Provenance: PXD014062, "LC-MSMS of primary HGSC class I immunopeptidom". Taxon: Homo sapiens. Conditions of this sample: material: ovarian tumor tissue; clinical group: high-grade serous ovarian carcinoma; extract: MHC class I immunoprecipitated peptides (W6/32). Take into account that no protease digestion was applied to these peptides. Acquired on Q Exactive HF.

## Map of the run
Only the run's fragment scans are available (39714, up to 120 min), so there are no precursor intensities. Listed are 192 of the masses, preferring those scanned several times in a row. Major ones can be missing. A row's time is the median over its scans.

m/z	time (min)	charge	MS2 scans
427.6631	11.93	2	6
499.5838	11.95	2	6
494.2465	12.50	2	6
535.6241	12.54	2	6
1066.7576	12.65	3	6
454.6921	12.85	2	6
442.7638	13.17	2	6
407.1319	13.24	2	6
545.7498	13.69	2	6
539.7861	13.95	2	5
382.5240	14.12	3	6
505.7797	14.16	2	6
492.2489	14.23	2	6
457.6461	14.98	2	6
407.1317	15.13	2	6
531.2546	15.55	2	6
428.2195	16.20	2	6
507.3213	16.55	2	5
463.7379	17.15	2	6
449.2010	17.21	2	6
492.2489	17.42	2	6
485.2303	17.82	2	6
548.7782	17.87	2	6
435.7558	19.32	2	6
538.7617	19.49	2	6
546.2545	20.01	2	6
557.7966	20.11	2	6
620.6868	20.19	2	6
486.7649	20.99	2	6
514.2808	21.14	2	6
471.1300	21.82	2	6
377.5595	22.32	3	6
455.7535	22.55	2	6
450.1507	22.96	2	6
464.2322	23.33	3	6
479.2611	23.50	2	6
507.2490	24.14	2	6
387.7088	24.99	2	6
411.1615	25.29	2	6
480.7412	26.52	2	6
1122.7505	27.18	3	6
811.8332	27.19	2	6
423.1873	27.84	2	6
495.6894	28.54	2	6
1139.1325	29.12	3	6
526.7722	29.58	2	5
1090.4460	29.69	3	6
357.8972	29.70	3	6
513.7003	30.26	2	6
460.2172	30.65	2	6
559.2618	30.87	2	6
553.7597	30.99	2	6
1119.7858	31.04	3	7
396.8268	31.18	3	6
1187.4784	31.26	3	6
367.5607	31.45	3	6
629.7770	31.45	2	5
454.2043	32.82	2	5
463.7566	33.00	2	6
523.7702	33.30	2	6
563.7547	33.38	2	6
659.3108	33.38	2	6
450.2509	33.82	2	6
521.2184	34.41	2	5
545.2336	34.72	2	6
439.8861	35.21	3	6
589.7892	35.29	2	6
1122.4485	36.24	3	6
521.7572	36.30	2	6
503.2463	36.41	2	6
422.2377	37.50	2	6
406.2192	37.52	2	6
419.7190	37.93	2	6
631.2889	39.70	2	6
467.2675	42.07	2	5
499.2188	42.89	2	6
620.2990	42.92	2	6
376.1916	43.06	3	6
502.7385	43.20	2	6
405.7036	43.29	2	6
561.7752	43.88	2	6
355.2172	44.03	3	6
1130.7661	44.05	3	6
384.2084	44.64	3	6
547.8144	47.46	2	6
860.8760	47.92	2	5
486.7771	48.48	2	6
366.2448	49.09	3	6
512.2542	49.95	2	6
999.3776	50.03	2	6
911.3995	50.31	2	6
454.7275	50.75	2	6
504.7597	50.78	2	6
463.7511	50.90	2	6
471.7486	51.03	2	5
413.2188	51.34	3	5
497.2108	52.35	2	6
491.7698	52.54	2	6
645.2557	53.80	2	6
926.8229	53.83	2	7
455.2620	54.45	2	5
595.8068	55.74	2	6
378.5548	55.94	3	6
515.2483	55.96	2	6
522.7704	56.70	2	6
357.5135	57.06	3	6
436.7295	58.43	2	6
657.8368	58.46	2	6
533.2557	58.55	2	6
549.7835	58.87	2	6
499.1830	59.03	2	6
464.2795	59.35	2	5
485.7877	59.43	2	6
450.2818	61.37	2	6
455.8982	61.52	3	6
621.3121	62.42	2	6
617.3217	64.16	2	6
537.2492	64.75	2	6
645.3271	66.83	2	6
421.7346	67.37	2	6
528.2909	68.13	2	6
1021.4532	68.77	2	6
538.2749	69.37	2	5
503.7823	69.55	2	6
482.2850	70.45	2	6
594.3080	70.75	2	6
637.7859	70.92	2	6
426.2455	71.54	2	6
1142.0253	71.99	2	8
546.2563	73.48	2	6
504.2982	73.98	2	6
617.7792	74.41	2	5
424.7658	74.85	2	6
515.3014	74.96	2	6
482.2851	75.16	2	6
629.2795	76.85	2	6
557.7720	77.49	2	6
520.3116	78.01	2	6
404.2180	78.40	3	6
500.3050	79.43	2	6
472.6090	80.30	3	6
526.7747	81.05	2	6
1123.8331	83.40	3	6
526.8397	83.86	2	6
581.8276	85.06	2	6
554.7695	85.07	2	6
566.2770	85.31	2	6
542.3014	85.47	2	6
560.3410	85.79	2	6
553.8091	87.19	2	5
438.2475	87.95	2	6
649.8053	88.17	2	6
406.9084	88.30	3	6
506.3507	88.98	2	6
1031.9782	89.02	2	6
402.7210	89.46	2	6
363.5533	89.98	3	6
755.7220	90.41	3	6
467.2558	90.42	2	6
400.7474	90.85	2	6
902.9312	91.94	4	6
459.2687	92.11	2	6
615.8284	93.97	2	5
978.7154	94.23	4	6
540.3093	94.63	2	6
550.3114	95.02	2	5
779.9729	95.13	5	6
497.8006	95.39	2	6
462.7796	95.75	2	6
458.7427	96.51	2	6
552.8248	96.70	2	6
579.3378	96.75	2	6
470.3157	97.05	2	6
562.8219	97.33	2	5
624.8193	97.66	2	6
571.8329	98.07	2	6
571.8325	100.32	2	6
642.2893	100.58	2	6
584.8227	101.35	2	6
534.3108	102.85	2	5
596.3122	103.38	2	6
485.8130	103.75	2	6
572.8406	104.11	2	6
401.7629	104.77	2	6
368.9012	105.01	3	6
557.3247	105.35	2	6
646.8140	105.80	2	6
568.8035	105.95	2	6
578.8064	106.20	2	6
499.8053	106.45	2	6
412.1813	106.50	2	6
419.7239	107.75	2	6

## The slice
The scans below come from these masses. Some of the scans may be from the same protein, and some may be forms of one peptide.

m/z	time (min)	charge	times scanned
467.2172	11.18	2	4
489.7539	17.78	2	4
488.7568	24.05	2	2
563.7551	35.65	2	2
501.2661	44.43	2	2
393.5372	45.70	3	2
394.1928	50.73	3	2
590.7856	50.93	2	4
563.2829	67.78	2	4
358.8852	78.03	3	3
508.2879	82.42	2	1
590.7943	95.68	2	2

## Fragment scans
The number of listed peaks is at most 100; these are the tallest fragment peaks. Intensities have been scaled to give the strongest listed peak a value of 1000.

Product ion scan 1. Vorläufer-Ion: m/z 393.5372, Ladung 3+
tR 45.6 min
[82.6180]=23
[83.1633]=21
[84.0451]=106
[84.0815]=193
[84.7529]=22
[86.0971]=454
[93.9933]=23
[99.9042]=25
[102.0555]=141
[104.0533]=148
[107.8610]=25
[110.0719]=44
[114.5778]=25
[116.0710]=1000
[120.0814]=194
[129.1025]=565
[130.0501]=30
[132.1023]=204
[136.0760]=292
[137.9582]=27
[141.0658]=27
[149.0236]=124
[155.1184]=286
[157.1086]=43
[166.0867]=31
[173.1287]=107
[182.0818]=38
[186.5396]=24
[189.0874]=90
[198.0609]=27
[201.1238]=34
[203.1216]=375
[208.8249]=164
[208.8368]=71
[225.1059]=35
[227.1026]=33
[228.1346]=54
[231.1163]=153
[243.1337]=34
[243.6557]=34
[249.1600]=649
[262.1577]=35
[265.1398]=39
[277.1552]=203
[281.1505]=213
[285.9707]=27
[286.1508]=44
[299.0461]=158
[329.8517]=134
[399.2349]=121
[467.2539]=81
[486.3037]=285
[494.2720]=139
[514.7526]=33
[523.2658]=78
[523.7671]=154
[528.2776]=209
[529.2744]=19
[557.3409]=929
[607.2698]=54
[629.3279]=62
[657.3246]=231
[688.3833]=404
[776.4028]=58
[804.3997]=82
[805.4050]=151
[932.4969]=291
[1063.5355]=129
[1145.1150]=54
What it could be:
- REKDQFKMP [high, 99%]
Peak assignments: 84.0451 imm. E-H2O | 84.0815 imm. K-NH3 | 102.0555 imm. E | 104.0533 imm. M | 116.0710 y1 | 120.0814 imm. F | 265.1398 b4²⁺ | 286.1508 b2 | 523.2658 b8-H2O²⁺ | 529.2744 b4 | 657.3246 b5 | 776.4028 a6 | 804.3997 b6 | 932.4969 b7 | 1063.5355 b8

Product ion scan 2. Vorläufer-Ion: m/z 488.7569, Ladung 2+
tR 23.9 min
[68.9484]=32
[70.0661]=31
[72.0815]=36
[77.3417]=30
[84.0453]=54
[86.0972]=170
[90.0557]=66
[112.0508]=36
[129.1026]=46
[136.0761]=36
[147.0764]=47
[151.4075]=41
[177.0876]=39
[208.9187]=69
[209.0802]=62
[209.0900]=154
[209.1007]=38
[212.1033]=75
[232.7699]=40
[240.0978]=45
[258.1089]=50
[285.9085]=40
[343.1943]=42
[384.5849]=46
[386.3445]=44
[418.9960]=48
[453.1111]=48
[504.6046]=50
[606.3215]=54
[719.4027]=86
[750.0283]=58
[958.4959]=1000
What it could be:
- QEISRVSSA [high, 98%]
Peak assignments: 72.0815 imm. V | 84.0453 imm. E-H2O | 86.0972 imm. L/I | 90.0557 y1 | 177.0876 y2 | 240.0978 b2-H2O | 258.1089 b2 | 343.1943 a3 | 606.3215 y6 | 719.4027 y7

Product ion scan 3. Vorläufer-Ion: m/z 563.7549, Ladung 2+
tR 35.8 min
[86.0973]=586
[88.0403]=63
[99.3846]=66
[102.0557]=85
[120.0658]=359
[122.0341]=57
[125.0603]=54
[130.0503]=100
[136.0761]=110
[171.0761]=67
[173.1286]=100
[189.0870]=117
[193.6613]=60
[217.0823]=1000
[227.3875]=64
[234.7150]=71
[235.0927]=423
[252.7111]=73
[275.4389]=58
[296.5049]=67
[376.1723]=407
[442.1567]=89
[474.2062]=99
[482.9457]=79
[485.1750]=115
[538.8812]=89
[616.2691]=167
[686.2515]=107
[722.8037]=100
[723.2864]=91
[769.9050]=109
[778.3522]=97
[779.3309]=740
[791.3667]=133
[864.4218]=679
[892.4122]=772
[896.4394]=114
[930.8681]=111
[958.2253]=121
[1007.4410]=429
What it could be:
- SEQRDYIDT [high, 99%]
Peak assignments: 86.0973 imm. L/I | 88.0403 imm. D | 102.0557 y1-H2O | 120.0658 y1 | 136.0761 imm. Y | 189.0870 a2 | 217.0823 b2 | 235.0927 y2 | 616.2691 b5 | 779.3309 b6 | 864.4218 a7 | 892.4122 b7 | 1007.4410 b8

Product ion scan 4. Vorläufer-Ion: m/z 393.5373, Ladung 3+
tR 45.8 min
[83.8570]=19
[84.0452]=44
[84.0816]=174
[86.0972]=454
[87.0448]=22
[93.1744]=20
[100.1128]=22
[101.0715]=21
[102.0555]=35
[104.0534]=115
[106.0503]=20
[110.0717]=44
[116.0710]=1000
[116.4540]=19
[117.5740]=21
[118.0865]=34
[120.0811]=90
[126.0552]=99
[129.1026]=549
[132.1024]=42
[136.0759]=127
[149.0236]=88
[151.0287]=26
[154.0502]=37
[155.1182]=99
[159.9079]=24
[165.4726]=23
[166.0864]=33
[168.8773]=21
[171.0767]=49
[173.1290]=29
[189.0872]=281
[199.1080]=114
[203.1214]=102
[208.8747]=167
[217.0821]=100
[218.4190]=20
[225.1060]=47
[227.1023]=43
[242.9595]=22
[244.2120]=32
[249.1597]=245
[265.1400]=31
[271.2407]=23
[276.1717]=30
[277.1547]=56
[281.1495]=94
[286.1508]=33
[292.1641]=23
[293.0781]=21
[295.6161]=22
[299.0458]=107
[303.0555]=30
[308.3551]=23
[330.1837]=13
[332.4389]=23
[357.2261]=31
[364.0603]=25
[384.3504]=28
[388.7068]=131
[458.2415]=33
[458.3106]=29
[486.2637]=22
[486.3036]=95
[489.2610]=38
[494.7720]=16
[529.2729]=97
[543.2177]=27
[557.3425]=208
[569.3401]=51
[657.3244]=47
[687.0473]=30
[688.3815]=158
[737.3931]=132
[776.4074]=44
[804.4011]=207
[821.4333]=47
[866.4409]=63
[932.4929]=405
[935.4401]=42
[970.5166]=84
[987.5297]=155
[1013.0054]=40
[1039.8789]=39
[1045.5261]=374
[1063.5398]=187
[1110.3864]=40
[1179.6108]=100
Same precursor as scan 1 and at about the same time. Shared peaks include that scan's b2, b4, b4²⁺, b5, b6, b7, b8 and y1.
What it could be:
- REKDQFKMP [high, 98%]
Peak assignments: 84.0452 imm. E-H2O | 84.0816 imm. K-NH3 | 101.0715 imm. Q | 102.0555 imm. E | 104.0534 imm. M | 116.0710 y1 | 120.0811 imm. F | 265.1400 b4²⁺ | 286.1508 b2 | 458.2415 b7-NH3²⁺ | 529.2729 b4 | 657.3244 b5 | 776.4074 a6 | 804.4011 b6 | 932.4929 b7 | 1045.5261 b8-H2O | 1063.5398 b8

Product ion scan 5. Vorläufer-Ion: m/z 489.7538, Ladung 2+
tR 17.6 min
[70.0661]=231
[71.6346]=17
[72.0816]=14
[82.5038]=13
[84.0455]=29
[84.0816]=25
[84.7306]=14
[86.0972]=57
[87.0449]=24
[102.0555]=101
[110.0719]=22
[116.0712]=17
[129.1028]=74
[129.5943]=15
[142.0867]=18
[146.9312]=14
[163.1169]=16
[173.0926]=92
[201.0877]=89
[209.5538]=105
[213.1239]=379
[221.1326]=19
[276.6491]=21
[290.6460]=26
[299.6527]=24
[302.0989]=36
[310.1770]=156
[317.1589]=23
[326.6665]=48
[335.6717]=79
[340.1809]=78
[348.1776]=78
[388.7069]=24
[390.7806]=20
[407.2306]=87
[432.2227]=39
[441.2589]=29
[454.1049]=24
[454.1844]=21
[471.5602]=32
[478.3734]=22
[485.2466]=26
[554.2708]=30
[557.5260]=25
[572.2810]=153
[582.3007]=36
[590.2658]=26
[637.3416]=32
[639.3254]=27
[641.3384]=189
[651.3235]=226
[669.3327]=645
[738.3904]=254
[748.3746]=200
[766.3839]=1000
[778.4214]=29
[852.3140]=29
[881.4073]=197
What it could be:
- AEQRSPPPP [high, 99%]
Peak assignments: 70.0661 imm. P | 84.0455 imm. E-H2O | 102.0555 imm. E | 116.0712 y1 | 173.0926 a2 | 201.0877 b2 | 213.1239 y2 | 310.1770 y3 | 407.2306 y4 | 432.2227 b8²⁺ | 485.2466 b4 | 554.2708 b5-H2O | 572.2810 b5 | 641.3384 a6 | 651.3235 b6-H2O | 669.3327 b6 | 738.3904 a7 | 748.3746 b7-H2O | 766.3839 b7 | 778.4214 y7

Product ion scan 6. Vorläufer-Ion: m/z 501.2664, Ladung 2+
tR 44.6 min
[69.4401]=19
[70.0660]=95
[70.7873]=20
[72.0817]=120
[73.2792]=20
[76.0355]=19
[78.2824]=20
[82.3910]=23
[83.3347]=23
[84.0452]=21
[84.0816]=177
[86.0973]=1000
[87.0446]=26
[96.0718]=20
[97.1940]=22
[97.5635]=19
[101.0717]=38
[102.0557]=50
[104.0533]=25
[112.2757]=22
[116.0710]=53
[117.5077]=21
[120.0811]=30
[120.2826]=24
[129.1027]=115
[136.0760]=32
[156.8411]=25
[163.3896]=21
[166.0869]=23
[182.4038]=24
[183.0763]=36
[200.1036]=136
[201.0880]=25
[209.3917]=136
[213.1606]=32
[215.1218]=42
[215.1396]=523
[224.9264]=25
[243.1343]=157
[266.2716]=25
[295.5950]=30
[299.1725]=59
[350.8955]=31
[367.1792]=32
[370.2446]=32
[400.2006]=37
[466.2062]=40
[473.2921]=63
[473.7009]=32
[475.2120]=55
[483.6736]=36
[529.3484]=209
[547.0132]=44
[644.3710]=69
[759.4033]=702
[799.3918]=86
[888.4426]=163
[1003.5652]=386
What it could be:
- LEDDARVIA [high, 99%]
Peak assignments: 72.0817 imm. V | 84.0452 imm. E-H2O | 86.0973 imm. L/I | 102.0557 imm. E | 213.1606 internal VI | 215.1396 a2 | 243.1343 b2 | 400.2006 b7²⁺ | 529.3484 y5 | 644.3710 y6 | 759.4033 y7 | 799.3918 b7 | 888.4426 y8

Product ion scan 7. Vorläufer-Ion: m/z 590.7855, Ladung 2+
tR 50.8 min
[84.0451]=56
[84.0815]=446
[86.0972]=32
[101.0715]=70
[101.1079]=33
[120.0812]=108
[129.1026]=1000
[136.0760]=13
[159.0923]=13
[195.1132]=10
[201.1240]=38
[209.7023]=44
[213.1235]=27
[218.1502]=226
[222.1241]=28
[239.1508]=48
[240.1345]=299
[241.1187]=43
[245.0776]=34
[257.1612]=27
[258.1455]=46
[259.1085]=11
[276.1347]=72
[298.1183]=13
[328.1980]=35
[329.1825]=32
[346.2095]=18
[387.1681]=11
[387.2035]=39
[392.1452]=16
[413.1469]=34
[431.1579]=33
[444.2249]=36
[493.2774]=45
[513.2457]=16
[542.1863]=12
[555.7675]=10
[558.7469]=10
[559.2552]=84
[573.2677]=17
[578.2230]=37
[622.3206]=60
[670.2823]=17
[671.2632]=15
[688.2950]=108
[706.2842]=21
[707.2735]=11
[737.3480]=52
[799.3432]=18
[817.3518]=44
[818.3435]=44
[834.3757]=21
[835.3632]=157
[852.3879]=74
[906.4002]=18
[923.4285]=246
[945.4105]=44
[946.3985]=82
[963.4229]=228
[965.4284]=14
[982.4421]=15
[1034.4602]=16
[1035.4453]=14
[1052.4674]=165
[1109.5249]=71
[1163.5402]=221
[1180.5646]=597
What it could be:
- KEWDEFQKA [high, 99%]
Peak assignments: 84.0451 imm. E-H2O | 84.0815 imm. K-NH3 | 101.0715 imm. Q | 101.1079 a1 | 120.0812 imm. F | 159.0923 imm. W | 201.1240 y2-NH3 | 218.1502 y2 | 240.1345 b2-H2O | 241.1187 b2-NH3 | 245.0776 internal DE | 257.1612 internal QK | 258.1455 b2 | 276.1347 internal FQ | 328.1980 y3-H2O | 329.1825 y3-NH3 | 346.2095 y3 | 392.1452 internal DEF | 413.1469 internal EWD-H2O | 431.1579 internal EWD | 444.2249 b3 | 493.2774 y4 | 559.2552 b4 | 578.2230 internal WDEF | 622.3206 y5 | 670.2823 b5-H2O | 671.2632 b5-NH3 | 688.2950 b5 | 737.3480 y6 | 817.3518 b6-H2O | 818.3435 b6-NH3 | 835.3632 b6 | 906.4002 y7-NH3 | 923.4285 y7 | 945.4105 b7-H2O | 946.3985 b7-NH3 | 963.4229 b7 | 1034.4602 y8-H2O | 1035.4453 y8-NH3 | 1052.4674 y8 | 1180.5646 prec

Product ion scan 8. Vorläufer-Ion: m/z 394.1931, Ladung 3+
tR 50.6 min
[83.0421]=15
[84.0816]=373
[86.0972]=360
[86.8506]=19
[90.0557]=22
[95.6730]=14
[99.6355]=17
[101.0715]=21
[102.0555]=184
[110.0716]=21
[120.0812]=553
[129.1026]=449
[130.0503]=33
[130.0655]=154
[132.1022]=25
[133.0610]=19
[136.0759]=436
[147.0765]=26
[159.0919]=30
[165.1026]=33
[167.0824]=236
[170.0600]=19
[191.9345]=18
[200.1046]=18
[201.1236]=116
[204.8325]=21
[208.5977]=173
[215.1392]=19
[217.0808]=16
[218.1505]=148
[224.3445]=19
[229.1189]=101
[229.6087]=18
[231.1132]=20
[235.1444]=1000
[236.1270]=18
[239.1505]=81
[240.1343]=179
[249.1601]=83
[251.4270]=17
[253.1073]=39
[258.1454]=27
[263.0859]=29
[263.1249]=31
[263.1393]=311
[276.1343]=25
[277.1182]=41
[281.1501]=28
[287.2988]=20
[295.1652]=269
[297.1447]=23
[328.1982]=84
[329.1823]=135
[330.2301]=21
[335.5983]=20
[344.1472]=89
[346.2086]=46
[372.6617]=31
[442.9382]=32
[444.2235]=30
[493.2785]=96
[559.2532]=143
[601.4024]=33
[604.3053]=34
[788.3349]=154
The same neutral mass as scan 7, in a different charge state and at about the same time. Recurring here: that scan's b2, b3, b4, y2, y3 and y4.
What it could be:
- KEWDEFQKA [high, 99%]
Peak assignments: 84.0816 imm. K-NH3 | 90.0557 y1 | 101.0715 imm. Q | 102.0555 imm. E | 120.0812 imm. F | 159.0919 imm. W | 201.1236 y2-NH3 | 218.1505 y2 | 240.1343 b2-H2O | 258.1454 b2 | 328.1982 y3-H2O | 329.1823 y3-NH3 | 346.2086 y3 | 444.2235 b3 | 493.2785 y4 | 559.2532 b4 | 604.3053 y5-H2O

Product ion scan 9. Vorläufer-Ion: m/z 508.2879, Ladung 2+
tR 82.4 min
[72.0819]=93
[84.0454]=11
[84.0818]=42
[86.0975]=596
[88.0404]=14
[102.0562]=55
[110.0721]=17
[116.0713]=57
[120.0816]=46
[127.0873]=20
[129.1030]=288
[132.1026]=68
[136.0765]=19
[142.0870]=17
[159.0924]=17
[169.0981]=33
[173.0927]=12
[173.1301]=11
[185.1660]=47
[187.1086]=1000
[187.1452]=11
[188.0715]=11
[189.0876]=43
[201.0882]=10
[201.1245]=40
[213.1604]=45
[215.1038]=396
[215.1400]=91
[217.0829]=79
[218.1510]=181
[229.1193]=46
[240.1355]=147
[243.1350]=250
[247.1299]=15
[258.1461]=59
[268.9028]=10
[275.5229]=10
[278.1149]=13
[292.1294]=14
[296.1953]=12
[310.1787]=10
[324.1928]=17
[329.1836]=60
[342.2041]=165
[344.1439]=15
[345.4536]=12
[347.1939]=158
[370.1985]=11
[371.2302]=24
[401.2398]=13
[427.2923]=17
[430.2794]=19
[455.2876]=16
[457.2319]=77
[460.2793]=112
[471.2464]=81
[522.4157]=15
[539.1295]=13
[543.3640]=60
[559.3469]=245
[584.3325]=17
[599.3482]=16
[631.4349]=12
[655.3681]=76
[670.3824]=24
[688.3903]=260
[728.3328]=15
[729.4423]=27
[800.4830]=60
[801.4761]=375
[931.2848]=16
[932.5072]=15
What it could be:
- DVIEVIEKA [high, 99%]
Peak assignments: 72.0819 imm. V | 84.0454 imm. E-H2O | 84.0818 imm. K-NH3 | 86.0975 imm. L/I | 88.0404 a1 | 102.0562 imm. E | 185.1660 internal VI-CO | 187.1086 a2 | 201.1245 y2-NH3 | 213.1604 internal VI | 215.1038 b2 | 215.1400 internal IE-CO | 218.1510 y2 | 229.1193 internal EV | 240.1355 internal EK-H2O | 243.1350 internal IE | 258.1461 internal EK | 310.1787 b3-H2O | 324.1928 internal VIE-H2O | 329.1836 y3-H2O | 342.2041 internal VIE | 347.1939 y3 | 371.2302 internal IEK | 401.2398 y7²⁺ | 455.2876 internal IEVI | 457.2319 b4 | 460.2793 y4 | 471.2464 internal EVIE | 559.3469 y5 | 670.3824 y6-H2O | 688.3903 y6 | 801.4761 y7

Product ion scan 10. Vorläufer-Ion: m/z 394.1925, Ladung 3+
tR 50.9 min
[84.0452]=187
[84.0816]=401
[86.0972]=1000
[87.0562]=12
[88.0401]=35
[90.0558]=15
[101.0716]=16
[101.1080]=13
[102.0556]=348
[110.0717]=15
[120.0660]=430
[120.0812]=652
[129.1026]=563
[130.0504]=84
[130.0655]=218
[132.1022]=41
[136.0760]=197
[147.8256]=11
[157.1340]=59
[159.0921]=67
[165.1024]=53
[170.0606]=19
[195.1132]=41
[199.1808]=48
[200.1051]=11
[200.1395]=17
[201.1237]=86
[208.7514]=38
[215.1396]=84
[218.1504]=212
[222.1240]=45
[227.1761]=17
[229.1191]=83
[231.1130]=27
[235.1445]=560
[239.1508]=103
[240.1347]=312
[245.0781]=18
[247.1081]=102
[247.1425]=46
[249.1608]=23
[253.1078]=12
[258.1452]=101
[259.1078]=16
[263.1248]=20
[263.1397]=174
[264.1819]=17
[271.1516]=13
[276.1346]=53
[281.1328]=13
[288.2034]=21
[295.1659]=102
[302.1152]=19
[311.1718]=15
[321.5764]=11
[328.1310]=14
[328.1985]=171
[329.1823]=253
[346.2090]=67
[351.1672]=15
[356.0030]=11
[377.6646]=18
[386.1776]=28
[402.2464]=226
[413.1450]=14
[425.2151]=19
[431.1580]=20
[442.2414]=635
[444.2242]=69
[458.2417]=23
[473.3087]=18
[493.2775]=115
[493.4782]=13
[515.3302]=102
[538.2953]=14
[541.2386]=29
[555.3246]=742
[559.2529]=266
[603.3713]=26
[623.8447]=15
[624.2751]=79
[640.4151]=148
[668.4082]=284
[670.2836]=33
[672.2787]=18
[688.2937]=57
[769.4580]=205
The same neutral mass as scan 7, in a different charge state and at about the same time. Shared peaks include that scan's b2, b3, b4, b5, y2, y3 and y4.
What it could be:
- KEWDEFQKA [high, 99%]
Peak assignments: 84.0452 imm. E-H2O | 84.0816 imm. K-NH3 | 88.0401 imm. D | 90.0558 y1 | 101.0716 imm. Q | 101.1080 a1 | 102.0556 imm. E | 120.0812 imm. F | 159.0921 imm. W | 200.1395 y2-H2O | 201.1237 y2-NH3 | 218.1504 y2 | 240.1347 b2-H2O | 247.1425 y4²⁺ | 258.1452 b2 | 328.1985 y3-H2O | 329.1823 y3-NH3 | 346.2090 y3 | 413.1450 internal EWD-H2O | 431.1580 internal EWD | 444.2242 b3 | 493.2775 y4 | 541.2386 b4-H2O | 559.2529 b4 | 670.2836 b5-H2O | 688.2937 b5

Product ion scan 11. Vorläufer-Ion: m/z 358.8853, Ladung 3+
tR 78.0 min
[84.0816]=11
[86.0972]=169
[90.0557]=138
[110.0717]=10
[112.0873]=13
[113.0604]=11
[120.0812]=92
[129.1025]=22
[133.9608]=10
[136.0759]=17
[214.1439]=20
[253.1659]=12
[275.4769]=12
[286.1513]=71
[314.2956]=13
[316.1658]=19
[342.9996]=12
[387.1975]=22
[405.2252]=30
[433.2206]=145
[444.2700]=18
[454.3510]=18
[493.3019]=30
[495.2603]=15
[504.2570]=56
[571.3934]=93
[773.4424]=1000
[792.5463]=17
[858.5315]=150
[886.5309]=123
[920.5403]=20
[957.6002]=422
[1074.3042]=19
What it could be:
- REFALRLVA [high, 99%]
Peak assignments: 86.0972 imm. L/I | 90.0557 y1 | 112.0873 imm. R-NH3 | 120.0812 imm. F | 286.1513 b2 | 405.2252 a3 | 433.2206 b3 | 493.3019 b8²⁺ | 504.2570 b4 | 571.3934 y5 | 773.4424 b6 | 858.5315 a7 | 886.5309 b7

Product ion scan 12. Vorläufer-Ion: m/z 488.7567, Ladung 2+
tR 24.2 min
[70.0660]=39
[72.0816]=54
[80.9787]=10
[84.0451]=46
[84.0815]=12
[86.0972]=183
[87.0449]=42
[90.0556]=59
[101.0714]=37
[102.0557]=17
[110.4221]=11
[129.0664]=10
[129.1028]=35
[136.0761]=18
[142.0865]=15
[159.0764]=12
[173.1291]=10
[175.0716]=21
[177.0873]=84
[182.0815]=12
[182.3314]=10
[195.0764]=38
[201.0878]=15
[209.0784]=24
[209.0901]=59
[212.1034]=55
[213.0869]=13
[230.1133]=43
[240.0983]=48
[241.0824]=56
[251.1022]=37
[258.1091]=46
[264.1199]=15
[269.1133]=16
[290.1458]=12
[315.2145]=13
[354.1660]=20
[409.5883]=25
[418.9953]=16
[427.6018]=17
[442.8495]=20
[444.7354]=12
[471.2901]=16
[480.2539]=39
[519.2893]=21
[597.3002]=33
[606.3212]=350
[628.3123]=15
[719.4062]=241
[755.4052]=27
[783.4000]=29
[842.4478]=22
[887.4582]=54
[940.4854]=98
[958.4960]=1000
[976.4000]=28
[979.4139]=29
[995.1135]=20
The same precursor as scan 2 and at about the same time. The peaks in common include scan 2's b2, y1, y2, y6 and y7.
What it could be:
- QEISRVSSA [high, 99%]
Peak assignments: 72.0816 imm. V | 84.0451 imm. E-H2O | 86.0972 imm. L/I | 90.0556 y1 | 101.0714 a1 | 102.0557 imm. E | 159.0764 y2-H2O | 175.0716 internal SS | 177.0873 y2 | 230.1133 a2 | 240.0983 b2-H2O | 241.0824 b2-NH3 | 258.1091 b2 | 264.1199 y3 | 354.1660 b3-NH3 | 519.2893 y5 | 597.3002 b5-NH3 | 606.3212 y6 | 719.4062 y7 | 783.4000 b7-NH3 | 887.4582 b8

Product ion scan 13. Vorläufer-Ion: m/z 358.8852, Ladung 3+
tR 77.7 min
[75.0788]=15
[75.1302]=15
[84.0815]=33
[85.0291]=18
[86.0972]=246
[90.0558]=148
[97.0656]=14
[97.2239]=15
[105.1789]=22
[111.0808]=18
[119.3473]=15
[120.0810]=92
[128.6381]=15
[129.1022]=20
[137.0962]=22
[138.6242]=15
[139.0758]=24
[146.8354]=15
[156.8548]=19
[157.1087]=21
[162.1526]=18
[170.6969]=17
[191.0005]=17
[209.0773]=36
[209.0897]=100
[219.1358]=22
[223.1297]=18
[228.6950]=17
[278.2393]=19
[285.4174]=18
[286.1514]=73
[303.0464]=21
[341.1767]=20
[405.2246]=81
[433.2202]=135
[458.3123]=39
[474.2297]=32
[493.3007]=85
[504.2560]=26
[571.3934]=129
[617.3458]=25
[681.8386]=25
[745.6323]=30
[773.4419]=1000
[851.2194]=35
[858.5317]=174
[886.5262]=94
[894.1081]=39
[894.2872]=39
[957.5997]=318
Same precursor as scan 11 and at about the same time. The peaks in common include that scan's b2, b3, b4, b6, b7, b8²⁺, y1 and y5.
What it could be:
- REFALRLVA [high, 99%]
Peak assignments: 86.0972 imm. L/I | 90.0558 y1 | 120.0810 imm. F | 286.1514 b2 | 405.2246 a3 | 433.2202 b3 | 458.3123 y4 | 493.3007 b8²⁺ | 504.2560 b4 | 571.3934 y5 | 617.3458 b5 | 773.4419 b6 | 858.5317 a7 | 886.5262 b7

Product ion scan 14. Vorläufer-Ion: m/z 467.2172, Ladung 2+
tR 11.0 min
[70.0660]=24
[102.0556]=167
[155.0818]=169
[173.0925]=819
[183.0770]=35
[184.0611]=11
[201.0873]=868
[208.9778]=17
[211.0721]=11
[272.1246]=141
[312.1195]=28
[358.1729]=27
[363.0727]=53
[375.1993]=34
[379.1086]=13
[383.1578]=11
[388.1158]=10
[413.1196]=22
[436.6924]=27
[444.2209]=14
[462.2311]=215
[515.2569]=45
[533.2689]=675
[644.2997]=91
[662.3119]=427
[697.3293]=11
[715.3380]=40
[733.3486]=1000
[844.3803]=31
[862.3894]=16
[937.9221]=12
What it could be:
- AEAEASREA [high, 99%]
Peak assignments: 102.0556 imm. E | 173.0925 a2 | 183.0770 b2-H2O | 201.0873 b2 | 272.1246 b3 | 358.1729 b7²⁺ | 375.1993 y3 | 383.1578 b4-H2O | 444.2209 y4-H2O | 462.2311 y4 | 515.2569 y5-H2O | 533.2689 y5 | 644.2997 y6-H2O | 662.3119 y6 | 697.3293 b7-H2O | 715.3380 b7 | 733.3486 y7 | 844.3803 b8 | 862.3894 y8

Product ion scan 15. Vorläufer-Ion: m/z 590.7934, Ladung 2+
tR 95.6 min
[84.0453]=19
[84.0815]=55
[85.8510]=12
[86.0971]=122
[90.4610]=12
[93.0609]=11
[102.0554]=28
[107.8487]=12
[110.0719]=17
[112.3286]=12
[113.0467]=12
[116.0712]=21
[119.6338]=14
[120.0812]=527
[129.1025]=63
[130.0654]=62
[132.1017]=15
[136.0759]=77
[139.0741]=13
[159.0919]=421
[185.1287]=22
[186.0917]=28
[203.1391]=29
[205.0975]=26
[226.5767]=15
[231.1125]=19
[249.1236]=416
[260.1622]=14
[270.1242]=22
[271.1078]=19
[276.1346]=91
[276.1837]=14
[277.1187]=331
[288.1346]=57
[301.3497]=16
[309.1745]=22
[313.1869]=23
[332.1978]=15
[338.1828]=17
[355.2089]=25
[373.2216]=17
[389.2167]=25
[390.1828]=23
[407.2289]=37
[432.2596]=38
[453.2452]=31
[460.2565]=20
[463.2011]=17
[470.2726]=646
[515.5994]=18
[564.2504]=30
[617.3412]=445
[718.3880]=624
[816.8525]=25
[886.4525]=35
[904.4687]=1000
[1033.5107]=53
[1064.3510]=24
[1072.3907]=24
What it could be:
- FEWTFPTRP [high, 99%]
Peak assignments: 84.0453 imm. E-H2O | 102.0554 imm. E | 116.0712 y1 | 120.0812 imm. F | 159.0919 imm. W | 249.1236 a2 | 270.1242 internal WT-H2O | 277.1187 b2 | 288.1346 internal WT | 309.1745 y5²⁺ | 355.2089 y3-H2O | 373.2216 y3 | 453.2452 y4-NH3 | 463.2011 b3 | 470.2726 y4 | 564.2504 b4 | 617.3412 y5 | 718.3880 y6 | 886.4525 y7-H2O | 904.4687 y7 | 1033.5107 y8

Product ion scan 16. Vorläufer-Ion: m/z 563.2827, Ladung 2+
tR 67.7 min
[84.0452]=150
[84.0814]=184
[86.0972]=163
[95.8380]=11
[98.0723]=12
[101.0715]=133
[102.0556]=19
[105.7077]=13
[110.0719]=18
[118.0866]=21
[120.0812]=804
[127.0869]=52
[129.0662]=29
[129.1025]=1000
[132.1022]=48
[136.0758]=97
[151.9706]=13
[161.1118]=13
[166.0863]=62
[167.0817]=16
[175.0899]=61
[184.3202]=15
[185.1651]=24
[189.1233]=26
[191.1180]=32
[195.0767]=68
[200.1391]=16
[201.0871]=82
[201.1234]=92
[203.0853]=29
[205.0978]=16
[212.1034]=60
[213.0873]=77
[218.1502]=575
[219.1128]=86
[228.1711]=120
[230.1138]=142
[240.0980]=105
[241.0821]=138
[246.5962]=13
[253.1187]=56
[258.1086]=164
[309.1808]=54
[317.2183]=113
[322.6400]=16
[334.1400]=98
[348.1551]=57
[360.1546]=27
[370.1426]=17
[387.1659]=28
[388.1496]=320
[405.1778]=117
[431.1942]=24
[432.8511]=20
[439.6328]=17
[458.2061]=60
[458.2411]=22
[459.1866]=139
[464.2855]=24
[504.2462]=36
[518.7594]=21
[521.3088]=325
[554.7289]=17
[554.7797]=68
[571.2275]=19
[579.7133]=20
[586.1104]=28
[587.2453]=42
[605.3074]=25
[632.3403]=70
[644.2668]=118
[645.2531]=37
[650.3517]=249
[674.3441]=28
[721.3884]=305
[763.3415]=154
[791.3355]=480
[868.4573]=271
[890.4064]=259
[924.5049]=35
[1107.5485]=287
What it could be:
- QEFAEGFVKA [high, 99%]
Peak assignments: 84.0452 imm. E-H2O | 84.0814 imm. K-NH3 | 101.0715 a1 | 102.0556 imm. E | 120.0812 imm. F | 191.1180 internal FA-CO | 200.1391 y2-H2O | 201.0871 internal AE | 201.1234 y2-NH3 | 205.0978 internal GF | 218.1502 y2 | 219.1128 internal FA | 228.1711 internal VK | 230.1138 a2 | 240.0980 b2-H2O | 241.0821 b2-NH3 | 258.1086 b2 | 317.2183 y3 | 334.1400 internal EGF | 348.1551 internal EFA | 387.1659 b3-H2O | 388.1496 b3-NH3 | 405.1778 b3 | 458.2061 b4-H2O | 459.1866 b4-NH3 | 464.2855 y4 | 518.7594 b9²⁺ | 521.3088 y5 | 587.2453 b5-H2O | 632.3403 y6-H2O | 644.2668 b6-H2O | 645.2531 b6-NH3 | 650.3517 y6 | 721.3884 y7 | 791.3355 b7-H2O | 868.4573 y8 | 890.4064 b8-H2O

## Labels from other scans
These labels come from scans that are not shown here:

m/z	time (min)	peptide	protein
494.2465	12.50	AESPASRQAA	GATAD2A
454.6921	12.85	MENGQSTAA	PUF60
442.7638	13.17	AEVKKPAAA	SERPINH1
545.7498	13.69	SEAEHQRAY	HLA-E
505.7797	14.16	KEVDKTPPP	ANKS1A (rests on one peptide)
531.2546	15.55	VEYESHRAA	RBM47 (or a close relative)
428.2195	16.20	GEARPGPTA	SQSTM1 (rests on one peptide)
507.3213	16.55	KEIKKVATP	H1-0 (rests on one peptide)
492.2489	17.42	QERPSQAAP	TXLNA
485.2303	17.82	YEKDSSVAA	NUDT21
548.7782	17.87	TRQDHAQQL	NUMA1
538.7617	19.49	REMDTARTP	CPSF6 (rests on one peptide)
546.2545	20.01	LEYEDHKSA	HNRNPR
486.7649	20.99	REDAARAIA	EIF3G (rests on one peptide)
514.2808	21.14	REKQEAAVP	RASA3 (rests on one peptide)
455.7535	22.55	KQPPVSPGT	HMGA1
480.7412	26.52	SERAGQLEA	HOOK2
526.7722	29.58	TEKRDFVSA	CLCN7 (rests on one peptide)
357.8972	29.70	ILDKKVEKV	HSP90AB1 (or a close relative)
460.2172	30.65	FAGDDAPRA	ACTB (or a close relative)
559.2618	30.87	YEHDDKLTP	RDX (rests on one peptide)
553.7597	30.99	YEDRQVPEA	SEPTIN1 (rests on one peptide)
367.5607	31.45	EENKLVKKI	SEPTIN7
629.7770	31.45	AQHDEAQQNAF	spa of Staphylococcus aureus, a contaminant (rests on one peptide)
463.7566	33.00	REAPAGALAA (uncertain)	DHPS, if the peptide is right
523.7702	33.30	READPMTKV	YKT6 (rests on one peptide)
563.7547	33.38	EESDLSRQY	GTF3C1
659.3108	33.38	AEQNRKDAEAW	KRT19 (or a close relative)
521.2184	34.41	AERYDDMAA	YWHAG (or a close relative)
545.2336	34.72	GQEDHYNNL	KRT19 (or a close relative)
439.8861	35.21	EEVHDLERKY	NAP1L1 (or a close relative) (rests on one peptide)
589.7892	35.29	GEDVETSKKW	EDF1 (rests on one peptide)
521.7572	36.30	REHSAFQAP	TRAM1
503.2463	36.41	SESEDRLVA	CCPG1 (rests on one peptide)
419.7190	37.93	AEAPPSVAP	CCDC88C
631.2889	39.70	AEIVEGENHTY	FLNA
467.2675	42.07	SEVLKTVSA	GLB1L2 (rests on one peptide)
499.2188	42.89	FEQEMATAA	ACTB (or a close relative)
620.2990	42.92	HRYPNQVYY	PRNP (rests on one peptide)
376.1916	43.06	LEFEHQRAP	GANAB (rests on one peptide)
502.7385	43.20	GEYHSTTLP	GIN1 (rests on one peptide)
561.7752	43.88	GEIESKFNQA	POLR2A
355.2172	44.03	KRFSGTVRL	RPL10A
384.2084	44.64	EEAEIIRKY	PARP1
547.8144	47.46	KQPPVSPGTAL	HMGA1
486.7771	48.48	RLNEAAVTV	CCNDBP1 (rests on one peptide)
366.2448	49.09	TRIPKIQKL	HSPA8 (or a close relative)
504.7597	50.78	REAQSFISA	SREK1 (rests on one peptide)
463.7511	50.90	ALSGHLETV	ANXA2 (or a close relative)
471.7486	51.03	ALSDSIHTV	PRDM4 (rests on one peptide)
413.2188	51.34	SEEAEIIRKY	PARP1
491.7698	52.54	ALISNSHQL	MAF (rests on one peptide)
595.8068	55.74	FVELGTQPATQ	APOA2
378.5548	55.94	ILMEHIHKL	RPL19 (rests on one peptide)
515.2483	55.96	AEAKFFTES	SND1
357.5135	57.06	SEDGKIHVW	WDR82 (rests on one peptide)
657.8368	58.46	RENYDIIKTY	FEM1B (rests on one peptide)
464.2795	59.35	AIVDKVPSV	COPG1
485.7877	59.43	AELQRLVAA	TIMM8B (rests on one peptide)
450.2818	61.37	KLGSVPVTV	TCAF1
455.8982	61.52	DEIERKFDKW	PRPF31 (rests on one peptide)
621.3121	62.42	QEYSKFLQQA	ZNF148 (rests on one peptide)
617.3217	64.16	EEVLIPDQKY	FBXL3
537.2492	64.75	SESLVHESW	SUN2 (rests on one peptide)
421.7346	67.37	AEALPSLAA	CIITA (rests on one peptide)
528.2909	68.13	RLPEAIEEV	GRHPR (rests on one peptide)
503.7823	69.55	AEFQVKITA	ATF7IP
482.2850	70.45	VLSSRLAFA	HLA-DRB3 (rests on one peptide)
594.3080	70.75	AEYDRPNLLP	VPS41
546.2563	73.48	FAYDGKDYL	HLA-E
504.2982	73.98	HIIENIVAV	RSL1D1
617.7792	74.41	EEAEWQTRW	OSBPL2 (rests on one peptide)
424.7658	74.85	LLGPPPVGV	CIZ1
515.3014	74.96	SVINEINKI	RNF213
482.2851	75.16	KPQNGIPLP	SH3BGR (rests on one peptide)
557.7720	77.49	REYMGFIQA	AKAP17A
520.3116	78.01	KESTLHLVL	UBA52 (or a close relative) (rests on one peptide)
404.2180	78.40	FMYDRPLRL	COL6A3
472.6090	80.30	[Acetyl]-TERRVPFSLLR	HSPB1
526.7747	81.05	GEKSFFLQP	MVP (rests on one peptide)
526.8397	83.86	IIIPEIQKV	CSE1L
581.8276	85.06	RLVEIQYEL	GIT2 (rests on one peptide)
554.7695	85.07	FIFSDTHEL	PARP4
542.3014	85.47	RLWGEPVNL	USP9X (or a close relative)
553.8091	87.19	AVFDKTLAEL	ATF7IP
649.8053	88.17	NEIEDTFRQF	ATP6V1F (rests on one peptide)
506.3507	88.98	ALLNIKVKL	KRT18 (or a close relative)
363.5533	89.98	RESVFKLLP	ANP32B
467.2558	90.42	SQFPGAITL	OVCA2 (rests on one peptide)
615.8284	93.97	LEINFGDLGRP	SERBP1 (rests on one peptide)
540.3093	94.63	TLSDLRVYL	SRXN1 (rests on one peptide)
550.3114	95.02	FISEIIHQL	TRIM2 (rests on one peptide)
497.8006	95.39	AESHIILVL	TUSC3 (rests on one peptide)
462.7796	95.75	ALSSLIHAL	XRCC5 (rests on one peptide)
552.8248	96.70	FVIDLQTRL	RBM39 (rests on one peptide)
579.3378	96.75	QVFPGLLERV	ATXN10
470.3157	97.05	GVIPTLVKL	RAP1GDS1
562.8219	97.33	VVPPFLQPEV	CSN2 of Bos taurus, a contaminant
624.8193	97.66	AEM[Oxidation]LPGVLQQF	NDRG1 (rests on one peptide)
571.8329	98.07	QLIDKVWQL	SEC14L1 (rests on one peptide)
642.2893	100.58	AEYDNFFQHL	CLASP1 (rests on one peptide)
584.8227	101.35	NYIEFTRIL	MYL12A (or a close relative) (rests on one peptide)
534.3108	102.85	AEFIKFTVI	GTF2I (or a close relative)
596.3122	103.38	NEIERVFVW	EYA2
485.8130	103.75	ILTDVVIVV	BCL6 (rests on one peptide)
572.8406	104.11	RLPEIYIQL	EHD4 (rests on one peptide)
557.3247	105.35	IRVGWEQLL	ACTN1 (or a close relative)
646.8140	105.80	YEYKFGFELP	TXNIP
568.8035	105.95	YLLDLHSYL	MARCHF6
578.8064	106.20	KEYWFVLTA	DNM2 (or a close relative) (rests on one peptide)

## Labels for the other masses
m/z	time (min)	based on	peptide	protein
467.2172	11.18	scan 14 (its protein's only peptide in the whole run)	AEAEASREA	STOM (rests on one peptide)
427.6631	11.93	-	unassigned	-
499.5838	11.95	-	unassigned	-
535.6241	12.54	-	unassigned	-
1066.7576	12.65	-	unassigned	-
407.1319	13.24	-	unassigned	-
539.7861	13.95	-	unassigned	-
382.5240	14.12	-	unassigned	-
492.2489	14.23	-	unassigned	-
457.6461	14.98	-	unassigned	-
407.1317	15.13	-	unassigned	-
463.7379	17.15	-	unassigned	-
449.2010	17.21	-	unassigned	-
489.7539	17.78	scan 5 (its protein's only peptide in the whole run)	AEQRSPPPP	TRNP1 (rests on one peptide)
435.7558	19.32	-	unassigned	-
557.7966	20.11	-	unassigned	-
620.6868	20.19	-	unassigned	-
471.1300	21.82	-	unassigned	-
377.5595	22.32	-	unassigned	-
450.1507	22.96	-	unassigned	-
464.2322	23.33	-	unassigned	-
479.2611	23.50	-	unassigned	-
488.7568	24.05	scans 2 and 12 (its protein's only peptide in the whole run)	QEISRVSSA	TSHZ2 (rests on one peptide)
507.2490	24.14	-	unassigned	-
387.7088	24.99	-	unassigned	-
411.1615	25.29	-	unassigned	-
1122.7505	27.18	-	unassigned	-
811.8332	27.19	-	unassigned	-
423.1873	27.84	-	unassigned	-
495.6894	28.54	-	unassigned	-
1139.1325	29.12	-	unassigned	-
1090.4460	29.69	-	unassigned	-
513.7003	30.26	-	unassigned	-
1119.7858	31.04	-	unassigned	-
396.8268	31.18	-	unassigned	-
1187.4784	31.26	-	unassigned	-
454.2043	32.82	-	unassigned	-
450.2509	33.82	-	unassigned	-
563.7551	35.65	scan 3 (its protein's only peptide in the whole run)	SEQRDYIDT	SURF4 (rests on one peptide)
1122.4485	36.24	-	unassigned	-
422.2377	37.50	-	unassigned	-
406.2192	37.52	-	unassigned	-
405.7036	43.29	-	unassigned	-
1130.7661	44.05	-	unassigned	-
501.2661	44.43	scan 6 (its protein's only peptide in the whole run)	LEDDARVIA	ATPSCKMT (rests on one peptide)
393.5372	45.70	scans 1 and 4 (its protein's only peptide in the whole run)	REKDQFKMP	HAGH (rests on one peptide)
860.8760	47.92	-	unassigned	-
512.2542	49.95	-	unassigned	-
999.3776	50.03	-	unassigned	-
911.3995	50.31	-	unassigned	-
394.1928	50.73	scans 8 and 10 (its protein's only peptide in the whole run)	KEWDEFQKA	ZNF830 (rests on one peptide)
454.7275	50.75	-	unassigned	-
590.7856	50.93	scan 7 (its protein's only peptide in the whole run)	KEWDEFQKA	ZNF830 (rests on one peptide)
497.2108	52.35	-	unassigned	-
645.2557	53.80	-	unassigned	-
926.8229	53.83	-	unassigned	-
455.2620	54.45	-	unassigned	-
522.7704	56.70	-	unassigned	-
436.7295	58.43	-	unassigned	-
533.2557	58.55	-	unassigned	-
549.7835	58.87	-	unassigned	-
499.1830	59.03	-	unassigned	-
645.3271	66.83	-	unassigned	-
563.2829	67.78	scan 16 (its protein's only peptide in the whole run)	QEFAEGFVKA	JUND (rests on one peptide)
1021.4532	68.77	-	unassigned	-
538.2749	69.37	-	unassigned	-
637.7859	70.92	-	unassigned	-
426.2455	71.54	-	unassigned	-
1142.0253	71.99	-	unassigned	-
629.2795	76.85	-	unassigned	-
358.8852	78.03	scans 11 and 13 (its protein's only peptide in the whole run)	REFALRLVA	DIMT1 (rests on one peptide)
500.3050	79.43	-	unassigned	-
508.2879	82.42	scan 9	DVIEVIEKA	POLR2A
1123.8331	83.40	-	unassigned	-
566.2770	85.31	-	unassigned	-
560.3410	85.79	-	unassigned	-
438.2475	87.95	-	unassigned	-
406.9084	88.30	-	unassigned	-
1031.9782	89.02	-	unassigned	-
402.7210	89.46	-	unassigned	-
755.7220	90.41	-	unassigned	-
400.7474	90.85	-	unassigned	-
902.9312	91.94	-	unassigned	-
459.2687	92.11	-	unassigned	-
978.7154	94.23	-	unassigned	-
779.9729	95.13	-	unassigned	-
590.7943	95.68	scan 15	FEWTFPTRP	TNKS1BP1
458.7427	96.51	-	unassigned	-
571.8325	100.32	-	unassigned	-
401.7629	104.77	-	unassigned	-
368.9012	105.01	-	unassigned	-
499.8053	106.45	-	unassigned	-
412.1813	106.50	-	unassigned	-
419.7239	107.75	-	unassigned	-